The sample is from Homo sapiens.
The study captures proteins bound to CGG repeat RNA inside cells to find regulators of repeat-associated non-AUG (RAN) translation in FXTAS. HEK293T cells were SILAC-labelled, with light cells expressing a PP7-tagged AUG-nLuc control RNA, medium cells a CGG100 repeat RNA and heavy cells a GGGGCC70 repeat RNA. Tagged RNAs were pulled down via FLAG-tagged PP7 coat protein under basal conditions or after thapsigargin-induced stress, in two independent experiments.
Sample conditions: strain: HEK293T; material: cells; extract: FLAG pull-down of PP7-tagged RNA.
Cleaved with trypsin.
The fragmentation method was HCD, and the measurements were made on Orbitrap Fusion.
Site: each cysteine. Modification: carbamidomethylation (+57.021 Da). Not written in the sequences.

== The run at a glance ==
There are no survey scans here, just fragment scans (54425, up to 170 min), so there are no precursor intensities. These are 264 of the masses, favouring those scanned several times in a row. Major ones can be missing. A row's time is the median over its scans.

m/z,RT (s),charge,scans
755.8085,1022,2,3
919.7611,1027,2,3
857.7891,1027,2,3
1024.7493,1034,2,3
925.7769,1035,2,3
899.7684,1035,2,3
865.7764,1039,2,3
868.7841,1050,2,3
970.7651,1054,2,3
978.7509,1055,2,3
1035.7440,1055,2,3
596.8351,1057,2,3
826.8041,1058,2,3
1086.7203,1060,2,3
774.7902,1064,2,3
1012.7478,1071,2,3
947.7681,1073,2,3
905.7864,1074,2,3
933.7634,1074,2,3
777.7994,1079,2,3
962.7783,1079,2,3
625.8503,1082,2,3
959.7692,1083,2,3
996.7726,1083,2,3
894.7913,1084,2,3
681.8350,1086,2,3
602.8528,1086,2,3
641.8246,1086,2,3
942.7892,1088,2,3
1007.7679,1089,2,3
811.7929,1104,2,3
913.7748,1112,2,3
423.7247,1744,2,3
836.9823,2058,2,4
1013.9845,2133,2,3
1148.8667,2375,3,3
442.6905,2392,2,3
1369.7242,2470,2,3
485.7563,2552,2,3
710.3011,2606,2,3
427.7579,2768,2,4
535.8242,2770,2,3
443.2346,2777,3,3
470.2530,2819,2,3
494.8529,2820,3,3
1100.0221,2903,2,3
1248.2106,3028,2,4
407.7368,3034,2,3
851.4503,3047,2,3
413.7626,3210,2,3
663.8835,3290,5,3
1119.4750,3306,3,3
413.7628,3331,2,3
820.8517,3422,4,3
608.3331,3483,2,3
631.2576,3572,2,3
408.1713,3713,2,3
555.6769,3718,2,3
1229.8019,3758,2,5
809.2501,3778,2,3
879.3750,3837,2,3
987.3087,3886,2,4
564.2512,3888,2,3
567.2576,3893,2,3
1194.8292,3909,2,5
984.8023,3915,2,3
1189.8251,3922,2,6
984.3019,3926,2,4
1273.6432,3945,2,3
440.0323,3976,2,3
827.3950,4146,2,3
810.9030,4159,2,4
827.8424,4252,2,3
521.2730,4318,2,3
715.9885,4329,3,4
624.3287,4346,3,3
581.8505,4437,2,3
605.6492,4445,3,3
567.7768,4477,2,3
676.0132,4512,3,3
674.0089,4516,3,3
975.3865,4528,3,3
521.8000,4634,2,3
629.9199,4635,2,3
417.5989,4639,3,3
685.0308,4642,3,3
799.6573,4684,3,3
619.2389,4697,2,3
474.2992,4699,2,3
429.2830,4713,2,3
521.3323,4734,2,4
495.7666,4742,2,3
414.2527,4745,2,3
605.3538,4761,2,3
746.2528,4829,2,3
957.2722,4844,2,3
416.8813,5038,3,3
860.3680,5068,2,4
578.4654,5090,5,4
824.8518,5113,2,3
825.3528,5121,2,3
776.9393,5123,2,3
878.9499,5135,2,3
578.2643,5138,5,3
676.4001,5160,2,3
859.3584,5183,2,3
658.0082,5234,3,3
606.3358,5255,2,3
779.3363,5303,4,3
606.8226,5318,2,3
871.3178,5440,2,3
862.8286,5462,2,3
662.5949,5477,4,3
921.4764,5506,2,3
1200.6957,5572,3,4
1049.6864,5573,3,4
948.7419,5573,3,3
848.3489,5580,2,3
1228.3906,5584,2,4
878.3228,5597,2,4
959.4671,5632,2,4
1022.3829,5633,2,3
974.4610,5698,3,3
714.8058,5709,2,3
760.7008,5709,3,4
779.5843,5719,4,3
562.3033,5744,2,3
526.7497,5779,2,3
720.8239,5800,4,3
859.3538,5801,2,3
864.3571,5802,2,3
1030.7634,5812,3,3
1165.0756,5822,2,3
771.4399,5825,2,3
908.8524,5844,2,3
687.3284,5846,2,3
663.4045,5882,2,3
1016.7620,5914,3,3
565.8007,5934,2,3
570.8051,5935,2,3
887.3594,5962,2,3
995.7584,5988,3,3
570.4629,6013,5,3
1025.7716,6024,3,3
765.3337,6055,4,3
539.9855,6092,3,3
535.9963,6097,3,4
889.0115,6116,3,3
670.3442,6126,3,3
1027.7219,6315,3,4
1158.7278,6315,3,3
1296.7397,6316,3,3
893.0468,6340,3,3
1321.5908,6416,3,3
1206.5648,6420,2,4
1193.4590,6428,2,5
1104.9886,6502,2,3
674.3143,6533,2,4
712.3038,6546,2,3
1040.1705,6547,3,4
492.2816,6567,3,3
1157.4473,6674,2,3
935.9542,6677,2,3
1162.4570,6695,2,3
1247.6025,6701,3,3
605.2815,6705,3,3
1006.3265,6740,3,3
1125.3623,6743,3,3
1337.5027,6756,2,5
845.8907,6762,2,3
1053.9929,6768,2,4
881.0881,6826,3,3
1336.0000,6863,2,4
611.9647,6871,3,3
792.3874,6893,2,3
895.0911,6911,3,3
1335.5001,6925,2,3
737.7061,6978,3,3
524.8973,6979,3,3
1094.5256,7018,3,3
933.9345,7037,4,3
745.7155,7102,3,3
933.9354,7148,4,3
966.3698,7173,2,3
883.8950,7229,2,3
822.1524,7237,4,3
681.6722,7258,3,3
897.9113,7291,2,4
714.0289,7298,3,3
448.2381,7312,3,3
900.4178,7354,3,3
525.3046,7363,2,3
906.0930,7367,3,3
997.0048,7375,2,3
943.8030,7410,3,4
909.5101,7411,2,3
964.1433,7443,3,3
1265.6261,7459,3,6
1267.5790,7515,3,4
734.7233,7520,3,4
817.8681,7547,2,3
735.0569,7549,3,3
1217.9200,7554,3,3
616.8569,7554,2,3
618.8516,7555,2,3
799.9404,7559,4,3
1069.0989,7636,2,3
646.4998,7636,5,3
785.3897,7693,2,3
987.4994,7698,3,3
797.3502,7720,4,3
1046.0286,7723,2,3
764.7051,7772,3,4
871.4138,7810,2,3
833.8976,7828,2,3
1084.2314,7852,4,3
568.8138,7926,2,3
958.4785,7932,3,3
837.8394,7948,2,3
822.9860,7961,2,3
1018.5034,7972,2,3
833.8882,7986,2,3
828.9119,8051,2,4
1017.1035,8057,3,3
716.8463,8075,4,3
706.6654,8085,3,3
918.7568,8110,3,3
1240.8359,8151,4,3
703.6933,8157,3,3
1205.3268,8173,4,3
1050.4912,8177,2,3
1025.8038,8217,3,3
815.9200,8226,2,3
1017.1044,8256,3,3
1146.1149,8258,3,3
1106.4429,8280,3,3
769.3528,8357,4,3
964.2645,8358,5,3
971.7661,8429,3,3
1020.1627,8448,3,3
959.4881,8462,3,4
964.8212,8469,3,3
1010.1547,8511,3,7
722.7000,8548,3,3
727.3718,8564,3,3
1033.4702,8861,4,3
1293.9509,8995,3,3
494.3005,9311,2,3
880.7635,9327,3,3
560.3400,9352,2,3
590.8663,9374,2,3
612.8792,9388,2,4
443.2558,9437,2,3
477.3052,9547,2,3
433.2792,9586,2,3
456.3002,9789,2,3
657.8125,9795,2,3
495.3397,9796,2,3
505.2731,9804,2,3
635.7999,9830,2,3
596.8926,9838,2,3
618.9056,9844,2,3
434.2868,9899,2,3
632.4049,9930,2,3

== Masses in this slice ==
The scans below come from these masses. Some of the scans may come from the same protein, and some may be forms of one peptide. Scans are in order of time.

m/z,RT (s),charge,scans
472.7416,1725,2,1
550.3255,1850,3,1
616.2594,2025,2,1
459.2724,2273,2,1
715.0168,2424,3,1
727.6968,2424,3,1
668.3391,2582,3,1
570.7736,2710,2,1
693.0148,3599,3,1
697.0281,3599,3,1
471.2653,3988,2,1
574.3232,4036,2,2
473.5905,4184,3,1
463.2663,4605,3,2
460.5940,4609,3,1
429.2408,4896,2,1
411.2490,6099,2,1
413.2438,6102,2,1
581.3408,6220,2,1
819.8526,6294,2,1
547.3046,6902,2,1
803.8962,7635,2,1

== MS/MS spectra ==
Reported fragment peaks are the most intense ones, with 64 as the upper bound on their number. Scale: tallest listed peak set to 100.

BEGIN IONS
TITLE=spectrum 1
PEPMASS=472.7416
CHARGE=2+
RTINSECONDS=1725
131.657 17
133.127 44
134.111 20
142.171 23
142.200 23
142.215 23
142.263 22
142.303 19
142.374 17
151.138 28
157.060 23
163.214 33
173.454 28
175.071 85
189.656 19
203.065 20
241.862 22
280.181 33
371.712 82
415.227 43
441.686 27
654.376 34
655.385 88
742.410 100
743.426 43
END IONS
Assignment: DSSGGK[Label:2H(4)]EEK[Label:2H(4)]
ID confidence: 0.99
Ion assignments:
mz,ion
133.127,y1-H2O
134.111,y1-NH3
151.138,y1
175.071,a2
203.065,b2
280.181,y2
371.712,y7^2
415.227,y8^2
655.385,y6
742.410,y7

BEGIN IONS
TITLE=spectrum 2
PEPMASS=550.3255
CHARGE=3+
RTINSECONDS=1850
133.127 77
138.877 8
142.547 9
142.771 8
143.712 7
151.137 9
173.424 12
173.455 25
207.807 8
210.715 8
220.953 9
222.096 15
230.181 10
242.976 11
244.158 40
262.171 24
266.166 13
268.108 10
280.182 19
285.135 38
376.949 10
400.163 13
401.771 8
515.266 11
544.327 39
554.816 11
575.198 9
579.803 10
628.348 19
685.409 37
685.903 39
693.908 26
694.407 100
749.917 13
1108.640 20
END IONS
Assignment: EK[Label:2H(4)]PK[Label:2H(4)]EER[Label:13C(6)]PNK[Label:2H(4)]DEK[Label:2H(4)]
ID confidence: 0.35
Ion assignments:
mz,ion
133.127,y1-H2O
151.137,y1
230.181,internal K[Label:2H(4)]P
244.158,b2-H2O
262.171,b2
280.182,y2
544.327,prec-H2O^3
685.409,b11^2
685.903,y11-NH3^2
694.407,y11^2
749.917,b12^2

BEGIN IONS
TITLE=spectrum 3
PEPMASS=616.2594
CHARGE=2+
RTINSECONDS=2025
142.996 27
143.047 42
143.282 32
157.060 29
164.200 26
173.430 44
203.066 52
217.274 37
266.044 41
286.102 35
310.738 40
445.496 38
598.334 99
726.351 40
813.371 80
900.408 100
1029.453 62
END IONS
Assignment: SDESSTEETDK[Label:2H(4)]
ID confidence: 0.90
Ion assignments:
mz,ion
203.066,b2
726.351,y6
813.371,y7
900.408,y8
1029.453,y9

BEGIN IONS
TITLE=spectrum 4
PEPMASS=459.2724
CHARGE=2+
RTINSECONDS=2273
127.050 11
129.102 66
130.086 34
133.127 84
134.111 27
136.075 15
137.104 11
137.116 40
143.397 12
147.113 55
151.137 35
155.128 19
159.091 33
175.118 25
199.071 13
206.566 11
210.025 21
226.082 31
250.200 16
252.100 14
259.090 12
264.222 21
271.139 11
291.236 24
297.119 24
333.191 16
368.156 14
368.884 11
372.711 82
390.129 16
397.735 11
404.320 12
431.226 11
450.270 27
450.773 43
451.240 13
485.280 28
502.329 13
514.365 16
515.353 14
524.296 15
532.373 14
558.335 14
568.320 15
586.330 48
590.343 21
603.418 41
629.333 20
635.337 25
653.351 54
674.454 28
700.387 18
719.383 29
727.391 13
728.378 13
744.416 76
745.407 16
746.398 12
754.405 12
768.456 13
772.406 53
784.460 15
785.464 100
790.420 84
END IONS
Assignment: ENAAQLK[Label:13C(6)15N(2)]K[Label:13C(6)15N(2)]
ID confidence: 0.99
Ion assignments:
mz,ion
137.116,y1-H2O
155.128,y1
226.082,b2-H2O
291.236,y2
297.119,b3-H2O
368.156,b4-H2O
404.320,y3
450.270,prec-H2O^2
514.365,y4-H2O
515.353,y4-NH3
532.373,y4
603.418,y5
674.454,y6
745.407,b7-H2O
746.398,b7-NH3

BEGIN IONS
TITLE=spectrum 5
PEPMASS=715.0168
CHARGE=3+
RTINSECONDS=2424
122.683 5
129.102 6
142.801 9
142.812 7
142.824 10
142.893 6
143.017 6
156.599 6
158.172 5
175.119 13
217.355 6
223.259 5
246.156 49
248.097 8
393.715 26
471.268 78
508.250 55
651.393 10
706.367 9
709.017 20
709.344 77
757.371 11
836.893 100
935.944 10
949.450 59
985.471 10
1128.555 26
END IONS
Assignment: RKADGPPGPHDGGDRPSAEAR
ID confidence: 0.90
Ion assignments:
mz,ion
175.119,y1
246.156,y2
393.715,y7^2
471.268,b4
508.250,y10^2
709.017,prec-H2O^3
709.344,prec-NH3^3
757.371,b15^2
836.893,y17^2
949.450,b19^2
1128.555,b11

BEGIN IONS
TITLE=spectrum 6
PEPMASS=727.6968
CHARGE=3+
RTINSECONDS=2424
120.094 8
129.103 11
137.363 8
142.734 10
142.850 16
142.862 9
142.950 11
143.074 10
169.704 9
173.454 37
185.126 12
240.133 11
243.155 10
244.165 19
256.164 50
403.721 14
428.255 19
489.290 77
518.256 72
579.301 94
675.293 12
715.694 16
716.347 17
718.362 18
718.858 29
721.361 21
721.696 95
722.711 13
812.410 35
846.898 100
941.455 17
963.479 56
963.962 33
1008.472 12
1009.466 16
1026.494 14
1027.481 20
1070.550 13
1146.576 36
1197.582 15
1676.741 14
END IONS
Assignment: R[Label:13C(6)15N(4)]K[Label:13C(6)15N(2)]ADGPPGPHDGGDR[Label:13C(6)15N(4)]PSAEAR[Label:13C(6)15N(4)]
ID confidence: 0.90
Ion assignments:
mz,ion
185.126,y1
256.164,y2
403.721,y7^2
489.290,b4
518.256,y10^2
721.696,prec-H2O^3
846.898,y17^2
1146.576,b11

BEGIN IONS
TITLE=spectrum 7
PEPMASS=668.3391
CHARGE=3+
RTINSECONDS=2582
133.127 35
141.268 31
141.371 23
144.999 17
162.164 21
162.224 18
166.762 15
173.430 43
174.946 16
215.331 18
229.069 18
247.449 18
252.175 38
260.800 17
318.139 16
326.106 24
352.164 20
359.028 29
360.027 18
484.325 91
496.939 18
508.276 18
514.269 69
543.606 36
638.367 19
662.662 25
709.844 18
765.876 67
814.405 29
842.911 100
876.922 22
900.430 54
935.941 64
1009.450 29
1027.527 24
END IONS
Assignment: K[Label:2H(4)]ADGPPGPHDGGDR[Label:13C(6)]PSAEAR[Label:13C(6)]
ID confidence: 0.90
Ion assignments:
mz,ion
252.175,y2
514.269,y10^2
662.662,prec-NH3^3
765.876,y15^2
814.405,y16^2
842.911,y17^2
900.430,y18^2
935.941,y19^2
1027.527,y10

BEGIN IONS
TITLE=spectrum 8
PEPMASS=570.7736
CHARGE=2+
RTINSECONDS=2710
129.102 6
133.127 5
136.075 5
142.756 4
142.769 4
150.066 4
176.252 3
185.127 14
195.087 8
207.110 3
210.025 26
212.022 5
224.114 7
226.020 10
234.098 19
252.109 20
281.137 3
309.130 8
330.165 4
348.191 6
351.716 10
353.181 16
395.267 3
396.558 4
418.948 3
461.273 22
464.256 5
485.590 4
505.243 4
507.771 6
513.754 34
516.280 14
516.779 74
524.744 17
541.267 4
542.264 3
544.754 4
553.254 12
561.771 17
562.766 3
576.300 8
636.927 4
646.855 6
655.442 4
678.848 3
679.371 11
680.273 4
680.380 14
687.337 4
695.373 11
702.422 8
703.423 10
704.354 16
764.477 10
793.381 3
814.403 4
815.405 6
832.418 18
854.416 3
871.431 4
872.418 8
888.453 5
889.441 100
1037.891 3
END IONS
Assignment: GGHGQQDLYR[Label:13C(6)15N(4)]
ID confidence: 0.99
Ion assignments:
mz,ion
136.075,imm(Y)
185.127,y1
195.087,internal GH
224.114,a3
234.098,b3-H2O
252.109,b3
281.137,a4
309.130,b4
348.191,y2
461.273,y3
505.243,y8-NH3^2
513.754,y8^2
542.264,y9^2
561.771,prec-H2O^2
576.300,y4
680.273,b7
687.337,y5-NH3
704.354,y5
814.403,y6-H2O
832.418,y6
871.431,y7-H2O
872.418,y7-NH3
889.441,y7

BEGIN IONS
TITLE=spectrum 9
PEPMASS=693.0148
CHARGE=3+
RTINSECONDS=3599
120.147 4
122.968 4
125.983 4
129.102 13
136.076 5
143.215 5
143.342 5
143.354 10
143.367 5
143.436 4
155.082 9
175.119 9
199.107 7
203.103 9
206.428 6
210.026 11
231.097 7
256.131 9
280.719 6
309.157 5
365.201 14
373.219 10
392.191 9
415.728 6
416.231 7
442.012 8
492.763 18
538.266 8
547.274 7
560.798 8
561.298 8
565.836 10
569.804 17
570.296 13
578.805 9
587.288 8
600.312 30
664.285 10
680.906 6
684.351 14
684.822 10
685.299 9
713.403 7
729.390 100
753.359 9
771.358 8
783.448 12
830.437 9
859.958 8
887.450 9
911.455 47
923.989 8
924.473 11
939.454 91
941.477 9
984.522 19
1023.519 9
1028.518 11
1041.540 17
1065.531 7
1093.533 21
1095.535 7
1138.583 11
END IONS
Assignment: TEEARPSPAPGPGTPTGTPTR
ID confidence: 0.99
Ion assignments:
mz,ion
155.082,internal PG
175.119,y1
199.107,internal TP
203.103,a2
231.097,b2
256.131,internal SPA
309.157,internal PGPG
365.201,y7^2
373.219,y3
415.728,y8^2
492.763,y10^2
538.266,b11-H2O^2
547.274,b11^2
560.798,y12-H2O^2
561.298,y12-H2O^2 isotope
569.804,y12^2
587.288,b5
729.390,y7
753.359,b7-H2O
771.358,b7
830.437,y8
887.450,y9
923.989,y19^2
939.454,b9
984.522,y10
1023.519,y11-H2O
1041.540,y11
1065.531,a11
1093.533,b11
1138.583,y12

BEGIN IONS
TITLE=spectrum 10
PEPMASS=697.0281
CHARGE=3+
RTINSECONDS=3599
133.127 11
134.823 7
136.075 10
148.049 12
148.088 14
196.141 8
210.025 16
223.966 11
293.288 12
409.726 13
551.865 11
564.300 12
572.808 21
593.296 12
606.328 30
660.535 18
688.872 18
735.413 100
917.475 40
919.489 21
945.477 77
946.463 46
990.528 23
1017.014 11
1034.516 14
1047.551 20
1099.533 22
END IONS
Assignment: TEEAR[Label:13C(6)]PSPAPGPGTPTGTPTR[Label:13C(6)]
ID confidence: 0.90
Ion assignments:
mz,ion
409.726,y8-H2O^2
564.300,y12-NH3^2
572.808,y12^2
593.296,b5
735.413,y7
917.475,a9
945.477,b9
946.463,b20-NH3^2
990.528,y10
1047.551,y11
1099.533,b11

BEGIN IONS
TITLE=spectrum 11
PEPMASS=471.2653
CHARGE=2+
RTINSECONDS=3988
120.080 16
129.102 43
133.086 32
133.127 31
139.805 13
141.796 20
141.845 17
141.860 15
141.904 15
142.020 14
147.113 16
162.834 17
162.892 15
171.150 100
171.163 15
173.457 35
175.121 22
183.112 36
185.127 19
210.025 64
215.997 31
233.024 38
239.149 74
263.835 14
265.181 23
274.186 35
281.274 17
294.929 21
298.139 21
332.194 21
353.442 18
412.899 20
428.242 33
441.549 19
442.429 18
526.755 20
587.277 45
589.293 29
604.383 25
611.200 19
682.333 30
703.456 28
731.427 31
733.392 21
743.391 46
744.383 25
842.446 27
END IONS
Assignment: VVDSLYNK[Label:2H(4)]
ID confidence: 0.65
Ion assignments:
mz,ion
133.127,y1-H2O
171.150,a2
265.181,y2
428.242,y3
743.391,y6
842.446,y7

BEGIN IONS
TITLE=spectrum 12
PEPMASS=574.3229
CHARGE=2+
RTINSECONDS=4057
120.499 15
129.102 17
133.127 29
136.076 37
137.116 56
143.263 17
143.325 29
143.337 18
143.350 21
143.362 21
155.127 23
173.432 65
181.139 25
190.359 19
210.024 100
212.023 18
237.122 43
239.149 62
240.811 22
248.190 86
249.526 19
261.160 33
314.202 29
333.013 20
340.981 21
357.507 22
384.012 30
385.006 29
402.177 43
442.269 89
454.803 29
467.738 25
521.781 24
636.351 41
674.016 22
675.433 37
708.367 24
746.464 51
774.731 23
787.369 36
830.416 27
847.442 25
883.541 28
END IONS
Assignment: TYHALSNLPK[Label:2H(4)]
ID confidence: 0.99
Ion assignments:
mz,ion
133.127,y1-H2O
136.076,imm(Y)
237.122,a2
248.190,y2
402.177,b3
442.269,y8^2
675.433,y6
746.464,y7
787.369,b7
883.541,y8

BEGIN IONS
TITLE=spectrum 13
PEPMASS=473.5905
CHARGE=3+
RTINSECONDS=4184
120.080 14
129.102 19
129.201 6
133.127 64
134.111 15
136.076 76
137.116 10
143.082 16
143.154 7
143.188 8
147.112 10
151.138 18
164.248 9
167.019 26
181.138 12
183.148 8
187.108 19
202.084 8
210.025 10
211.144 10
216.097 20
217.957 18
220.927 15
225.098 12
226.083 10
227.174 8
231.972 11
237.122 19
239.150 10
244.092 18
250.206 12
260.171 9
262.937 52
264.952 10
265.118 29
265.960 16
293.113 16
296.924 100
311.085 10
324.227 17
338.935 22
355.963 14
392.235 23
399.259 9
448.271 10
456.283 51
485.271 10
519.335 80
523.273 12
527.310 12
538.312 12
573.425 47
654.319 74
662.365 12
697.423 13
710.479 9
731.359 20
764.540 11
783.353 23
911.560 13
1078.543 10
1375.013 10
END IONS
Assignment: NETYNSHPLLVK[Label:2H(4)]
ID confidence: 0.99
Ion assignments:
mz,ion
133.127,y1-H2O
134.111,y1-NH3
136.076,imm(Y)
151.138,y1
216.097,a2
226.083,b2-H2O
244.092,b2
250.206,y2
324.227,internal PLL
399.259,y7^2
456.283,y8^2
573.425,y5
710.479,y6
911.560,y8

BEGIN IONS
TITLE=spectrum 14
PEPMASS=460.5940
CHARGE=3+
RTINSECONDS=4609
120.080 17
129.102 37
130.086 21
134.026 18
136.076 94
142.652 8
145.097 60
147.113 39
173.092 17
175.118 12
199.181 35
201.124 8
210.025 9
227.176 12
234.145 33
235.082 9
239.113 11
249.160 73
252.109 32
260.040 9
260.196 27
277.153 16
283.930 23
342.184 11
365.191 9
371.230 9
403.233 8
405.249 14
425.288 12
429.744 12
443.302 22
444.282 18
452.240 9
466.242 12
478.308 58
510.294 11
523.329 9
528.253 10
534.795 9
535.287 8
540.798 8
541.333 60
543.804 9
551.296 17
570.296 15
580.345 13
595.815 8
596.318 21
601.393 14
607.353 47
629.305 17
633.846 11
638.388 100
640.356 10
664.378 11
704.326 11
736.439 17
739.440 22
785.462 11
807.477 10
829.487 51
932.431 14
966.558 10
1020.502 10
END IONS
Assignment: LYINHTPPPLSK
ID confidence: 0.99
Ion assignments:
mz,ion
129.102,y1-H2O
130.086,y1-NH3
136.076,imm(Y)
147.113,y1
234.145,y2
249.160,a2
277.153,b2
365.191,internal INH
405.249,internal PPPL
429.744,y8-H2O^2
444.282,y4
466.242,internal INHT
523.329,y5-H2O
528.253,internal YINH
541.333,y5
543.804,y10-NH3^2
633.846,y11^2
638.388,y6
739.440,y7

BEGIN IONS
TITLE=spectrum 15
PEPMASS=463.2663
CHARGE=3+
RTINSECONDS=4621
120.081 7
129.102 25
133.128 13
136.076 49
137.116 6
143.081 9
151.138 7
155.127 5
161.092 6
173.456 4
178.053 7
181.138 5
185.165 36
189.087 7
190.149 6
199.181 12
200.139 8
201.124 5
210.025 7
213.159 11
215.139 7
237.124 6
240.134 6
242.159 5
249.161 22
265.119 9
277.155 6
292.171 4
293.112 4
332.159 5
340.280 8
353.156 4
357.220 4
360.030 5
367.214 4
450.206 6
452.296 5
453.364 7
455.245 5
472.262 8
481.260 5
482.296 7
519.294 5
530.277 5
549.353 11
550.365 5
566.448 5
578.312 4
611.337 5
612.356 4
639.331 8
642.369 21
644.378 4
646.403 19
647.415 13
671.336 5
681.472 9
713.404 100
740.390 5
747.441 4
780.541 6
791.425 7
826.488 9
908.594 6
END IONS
Compared with scan 14, this peptide measures about 8.02 Da heavier. Shared peaks include scan 14's b2. Moved by the same mass: that scan's y1 to 155.127, y2 to 242.159, y4 to 452.296, y5 to 549.353, y6 to 646.403.
Assignment: LYINHTPPPLSK[Label:13C(6)15N(2)]
ID confidence: 0.85
Ion assignments:
mz,ion
136.076,imm(Y)
137.116,y1-H2O
155.127,y1
242.159,y2
249.161,a2
277.155,b2
452.296,y4
549.353,y5
646.403,y6

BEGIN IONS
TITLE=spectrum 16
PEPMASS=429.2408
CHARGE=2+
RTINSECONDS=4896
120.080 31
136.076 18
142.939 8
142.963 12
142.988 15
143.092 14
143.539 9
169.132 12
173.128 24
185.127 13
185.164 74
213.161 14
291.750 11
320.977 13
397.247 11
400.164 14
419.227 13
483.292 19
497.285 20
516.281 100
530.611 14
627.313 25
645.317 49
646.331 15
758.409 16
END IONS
Assignment: VIEPFSR[Label:13C(6)15N(4)]
ID confidence: 0.99
Ion assignments:
mz,ion
120.080,imm(F)
185.127,y1
185.164,a2
213.161,b2
419.227,y3
516.281,y4
627.313,y5-H2O
645.317,y5
758.409,y6

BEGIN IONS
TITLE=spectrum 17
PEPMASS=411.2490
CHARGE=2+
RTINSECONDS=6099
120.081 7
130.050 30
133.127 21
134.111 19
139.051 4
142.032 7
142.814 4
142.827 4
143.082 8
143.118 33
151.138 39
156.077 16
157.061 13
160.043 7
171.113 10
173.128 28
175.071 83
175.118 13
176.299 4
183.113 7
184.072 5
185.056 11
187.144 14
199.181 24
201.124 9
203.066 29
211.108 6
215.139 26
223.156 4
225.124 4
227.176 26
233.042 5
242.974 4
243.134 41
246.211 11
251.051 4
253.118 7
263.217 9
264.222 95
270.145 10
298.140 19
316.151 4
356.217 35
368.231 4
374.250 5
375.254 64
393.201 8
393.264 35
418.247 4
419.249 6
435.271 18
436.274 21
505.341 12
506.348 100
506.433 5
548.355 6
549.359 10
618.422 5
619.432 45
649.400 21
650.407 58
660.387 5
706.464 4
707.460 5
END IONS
Assignment: DSLIELK[Label:2H(4)]
ID confidence: 0.99
Ion assignments:
mz,ion
133.127,y1-H2O
134.111,y1-NH3
151.138,y1
173.128,internal SL-CO
175.071,a2
183.113,internal SL-H2O
185.056,b2-H2O
199.181,internal LI-CO
201.124,internal SL
203.066,b2
215.139,internal IE-CO
225.124,internal IE-H2O
227.176,internal LI
243.134,internal IE
246.211,y2-H2O
264.222,y2
298.140,b3-H2O
316.151,b3
356.217,internal LIE
375.254,y3-H2O
393.264,y3
506.348,y4
619.432,y5
706.464,y6

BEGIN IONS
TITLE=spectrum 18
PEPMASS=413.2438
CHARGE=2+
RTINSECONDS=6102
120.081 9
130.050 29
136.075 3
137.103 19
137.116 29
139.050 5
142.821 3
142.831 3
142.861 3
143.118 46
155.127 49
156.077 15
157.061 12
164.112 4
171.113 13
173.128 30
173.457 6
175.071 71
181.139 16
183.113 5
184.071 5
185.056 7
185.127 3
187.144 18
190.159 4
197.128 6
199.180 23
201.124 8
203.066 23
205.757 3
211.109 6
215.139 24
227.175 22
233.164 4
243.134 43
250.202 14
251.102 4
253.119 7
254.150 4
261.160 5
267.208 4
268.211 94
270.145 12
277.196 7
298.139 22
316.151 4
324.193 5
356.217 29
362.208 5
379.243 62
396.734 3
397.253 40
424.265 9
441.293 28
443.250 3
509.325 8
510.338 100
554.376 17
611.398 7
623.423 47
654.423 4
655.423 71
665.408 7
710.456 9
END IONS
Against scan 17, this peptide measures about 3.99 Da heavier. Shared peaks include that scan's b2 and b3. Shifted by that mass: that scan's y1 to 155.127, y2 to 268.211, y3 to 397.253, y4 to 510.338, y5 to 623.423.
Assignment: DSLIELK[Label:13C(6)15N(2)]
ID confidence: 0.99
Ion assignments:
mz,ion
137.116,y1-H2O
155.127,y1
173.128,internal SL-CO
175.071,a2
183.113,internal SL-H2O
185.056,b2-H2O
199.180,internal LI-CO
201.124,internal SL
203.066,b2
215.139,internal IE-CO
227.175,internal LI
243.134,internal IE
250.202,y2-H2O
268.211,y2
298.139,b3-H2O
316.151,b3
356.217,internal LIE
379.243,y3-H2O
397.253,y3
443.250,internal SLIE
510.338,y4
623.423,y5
710.456,y6

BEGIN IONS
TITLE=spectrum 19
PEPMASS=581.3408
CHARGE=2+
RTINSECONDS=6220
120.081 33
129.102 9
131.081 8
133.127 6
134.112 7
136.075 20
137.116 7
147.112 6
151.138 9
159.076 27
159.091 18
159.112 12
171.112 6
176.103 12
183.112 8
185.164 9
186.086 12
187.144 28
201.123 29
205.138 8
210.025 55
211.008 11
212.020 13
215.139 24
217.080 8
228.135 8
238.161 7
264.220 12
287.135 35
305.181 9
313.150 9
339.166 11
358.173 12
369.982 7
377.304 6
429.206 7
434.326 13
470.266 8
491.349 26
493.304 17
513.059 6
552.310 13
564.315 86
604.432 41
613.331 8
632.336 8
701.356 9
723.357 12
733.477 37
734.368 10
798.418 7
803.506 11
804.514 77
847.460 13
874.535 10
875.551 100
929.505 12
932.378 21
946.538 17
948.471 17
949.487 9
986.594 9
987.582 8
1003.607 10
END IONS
Assignment: TGQAAELGGLLK[Label:2H(4)]
ID confidence: 0.99
Ion assignments:
mz,ion
131.081,a2
133.127,y1-H2O
134.112,y1-NH3
151.138,y1
159.076,b2
171.112,internal LG
186.086,internal GQ
228.135,internal LGG
264.220,y2
287.135,b3
358.173,b4
377.304,y3
429.206,b5
434.326,y4
491.349,y5
493.304,y10-H2O^2
604.432,y6
733.477,y7
804.514,y8
875.551,y9
986.594,y10-NH3
1003.607,y10

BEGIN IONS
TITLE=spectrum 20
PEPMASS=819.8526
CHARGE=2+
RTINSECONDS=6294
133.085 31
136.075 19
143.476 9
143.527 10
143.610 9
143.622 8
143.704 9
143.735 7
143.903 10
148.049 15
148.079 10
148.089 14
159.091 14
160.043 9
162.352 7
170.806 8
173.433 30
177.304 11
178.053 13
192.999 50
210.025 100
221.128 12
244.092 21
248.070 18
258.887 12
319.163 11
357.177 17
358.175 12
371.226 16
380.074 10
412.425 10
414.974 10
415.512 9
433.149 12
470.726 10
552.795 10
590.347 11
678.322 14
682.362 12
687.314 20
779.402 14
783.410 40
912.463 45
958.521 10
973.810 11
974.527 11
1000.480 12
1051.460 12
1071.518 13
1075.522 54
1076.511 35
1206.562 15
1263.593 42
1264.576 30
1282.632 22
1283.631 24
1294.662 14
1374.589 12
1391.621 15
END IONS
Assignment: SCQGMYETMEQLR[Label:13C(6)]
ID confidence: 0.99
Ion assignments:
mz,ion
136.075,imm(Y)
248.070,b2
433.149,b4
682.362,y5
687.314,y11-H2O^2
783.410,y6
912.463,y7
1075.522,y8
1206.562,y9
1263.593,y10
1374.589,y11-NH3
1391.621,y11

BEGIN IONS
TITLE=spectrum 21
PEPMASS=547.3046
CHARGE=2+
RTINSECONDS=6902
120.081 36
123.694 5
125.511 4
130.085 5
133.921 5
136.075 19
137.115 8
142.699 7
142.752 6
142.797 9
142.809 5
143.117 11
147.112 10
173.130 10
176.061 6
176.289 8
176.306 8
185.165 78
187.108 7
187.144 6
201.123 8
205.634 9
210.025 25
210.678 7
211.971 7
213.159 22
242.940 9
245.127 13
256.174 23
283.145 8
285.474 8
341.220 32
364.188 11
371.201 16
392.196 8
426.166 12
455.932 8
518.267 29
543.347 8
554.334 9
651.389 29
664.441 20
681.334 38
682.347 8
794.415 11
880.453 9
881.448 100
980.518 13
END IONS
Assignment: LVSLYFDTK[Label:13C(6)15N(2)]
ID confidence: 0.99
Ion assignments:
mz,ion
120.081,imm(F)
136.075,imm(Y)
137.115,y1-H2O
173.130,internal SL-CO
185.165,a2
187.108,internal VS
201.123,internal SL
213.159,b2
256.174,y2
364.188,internal SLY
371.201,y3
426.166,internal YFD
518.267,y4
681.334,y5
794.415,y6
881.448,y7
980.518,y8

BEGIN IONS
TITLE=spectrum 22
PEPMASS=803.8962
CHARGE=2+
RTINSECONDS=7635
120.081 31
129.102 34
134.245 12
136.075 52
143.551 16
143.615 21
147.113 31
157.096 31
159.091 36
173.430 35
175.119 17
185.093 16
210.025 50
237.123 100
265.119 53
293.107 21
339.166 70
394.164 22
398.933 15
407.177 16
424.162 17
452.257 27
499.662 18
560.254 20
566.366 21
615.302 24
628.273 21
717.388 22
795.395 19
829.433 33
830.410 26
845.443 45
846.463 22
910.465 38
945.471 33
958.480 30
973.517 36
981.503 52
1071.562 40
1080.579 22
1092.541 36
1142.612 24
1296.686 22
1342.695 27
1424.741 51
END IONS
Assignment: TYEAALETIQNMSK[Label:13C(6)15N(2)]
ID confidence: 0.99
Ion assignments:
mz,ion
136.075,imm(Y)
237.123,a2
265.119,b2
394.164,b3
615.302,y5
795.395,prec-NH3^2
829.433,y7
958.480,y8
1071.562,y9
1142.612,y10
1342.695,y12

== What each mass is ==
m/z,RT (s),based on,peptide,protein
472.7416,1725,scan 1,DSSGGK[Label:2H(4)]EEK[Label:2H(4)],THOC2
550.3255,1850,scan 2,EK[Label:2H(4)]PK[Label:2H(4)]EER[Label:13C(6)]PNK[Label:2H(4)]DEK[Label:2H(4)] (only a guess),"THOC2, if the peptide is right"
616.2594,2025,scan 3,SDESSTEETDK[Label:2H(4)],THOC2
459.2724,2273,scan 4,ENAAQLK[Label:13C(6)15N(2)]K[Label:13C(6)15N(2)],TBC1D10B
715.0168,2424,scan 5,RKADGPPGPHDGGDRPSAEAR,TBC1D10B
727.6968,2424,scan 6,R[Label:13C(6)15N(4)]K[Label:13C(6)15N(2)]ADGPPGPHDGGDR[Label:13C(6)15N(4)]PSAEAR[Label:13C(6)15N(4)],TBC1D10B
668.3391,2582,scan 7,K[Label:2H(4)]ADGPPGPHDGGDR[Label:13C(6)]PSAEAR[Label:13C(6)],TBC1D10B
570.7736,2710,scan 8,GGHGQQDLYR[Label:13C(6)15N(4)],TBC1D10B
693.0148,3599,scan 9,TEEARPSPAPGPGTPTGTPTR,TBC1D10B
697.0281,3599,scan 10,TEEAR[Label:13C(6)]PSPAPGPGTPTGTPTR[Label:13C(6)],TBC1D10B
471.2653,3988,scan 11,VVDSLYNK[Label:2H(4)] (uncertain),"PSMD11, if the peptide is right"
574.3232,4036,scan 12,TYHALSNLPK[Label:2H(4)],PSMD11
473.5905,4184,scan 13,NETYNSHPLLVK[Label:2H(4)],THOC2
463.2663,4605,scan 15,LYINHTPPPLSK[Label:13C(6)15N(2)],THOC2
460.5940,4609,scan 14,LYINHTPPPLSK,THOC2
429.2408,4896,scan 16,VIEPFSR[Label:13C(6)15N(4)],PSMD11
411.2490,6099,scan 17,DSLIELK[Label:2H(4)],THOC2
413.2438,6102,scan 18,DSLIELK[Label:13C(6)15N(2)],THOC2
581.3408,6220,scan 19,TGQAAELGGLLK[Label:2H(4)],PSMD11
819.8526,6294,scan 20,SCQGMYETMEQLR[Label:13C(6)],TBC1D10B
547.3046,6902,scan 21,LVSLYFDTK[Label:13C(6)15N(2)],PSMD11
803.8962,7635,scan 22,TYEAALETIQNMSK[Label:13C(6)15N(2)],PSMD11

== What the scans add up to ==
- Scans 1, 3, 13, 14, 15, 17 and 18: 5 peptides of THO complex subunit 2 (THOC2, Q8NI27). These scans cover residues 529-540, 1219-1229, 1426-1432, 1438-1449 and 1575-1583 of its 1593 residues. Scan 2 may belong here too.
- Scans 4, 5, 6, 7, 8, 9, 10 and 20: 6 peptides of TBC1 domain family member 10B (TBC1D10B, Q4KMP7). These scans cover residues 135-155, 421-430, 572-584, 613-620 and 783-803 of its 808 residues.
- Scans 12, 16, 19, 21 and 22: 5 peptides of 26S proteasome non-ATPase regulatory subunit 11 (PSMD11, O00231). These scans cover residues 60-71, 133-141, 176-185, 338-344 and 396-409 of its 422 residues. Scan 11 may belong here too.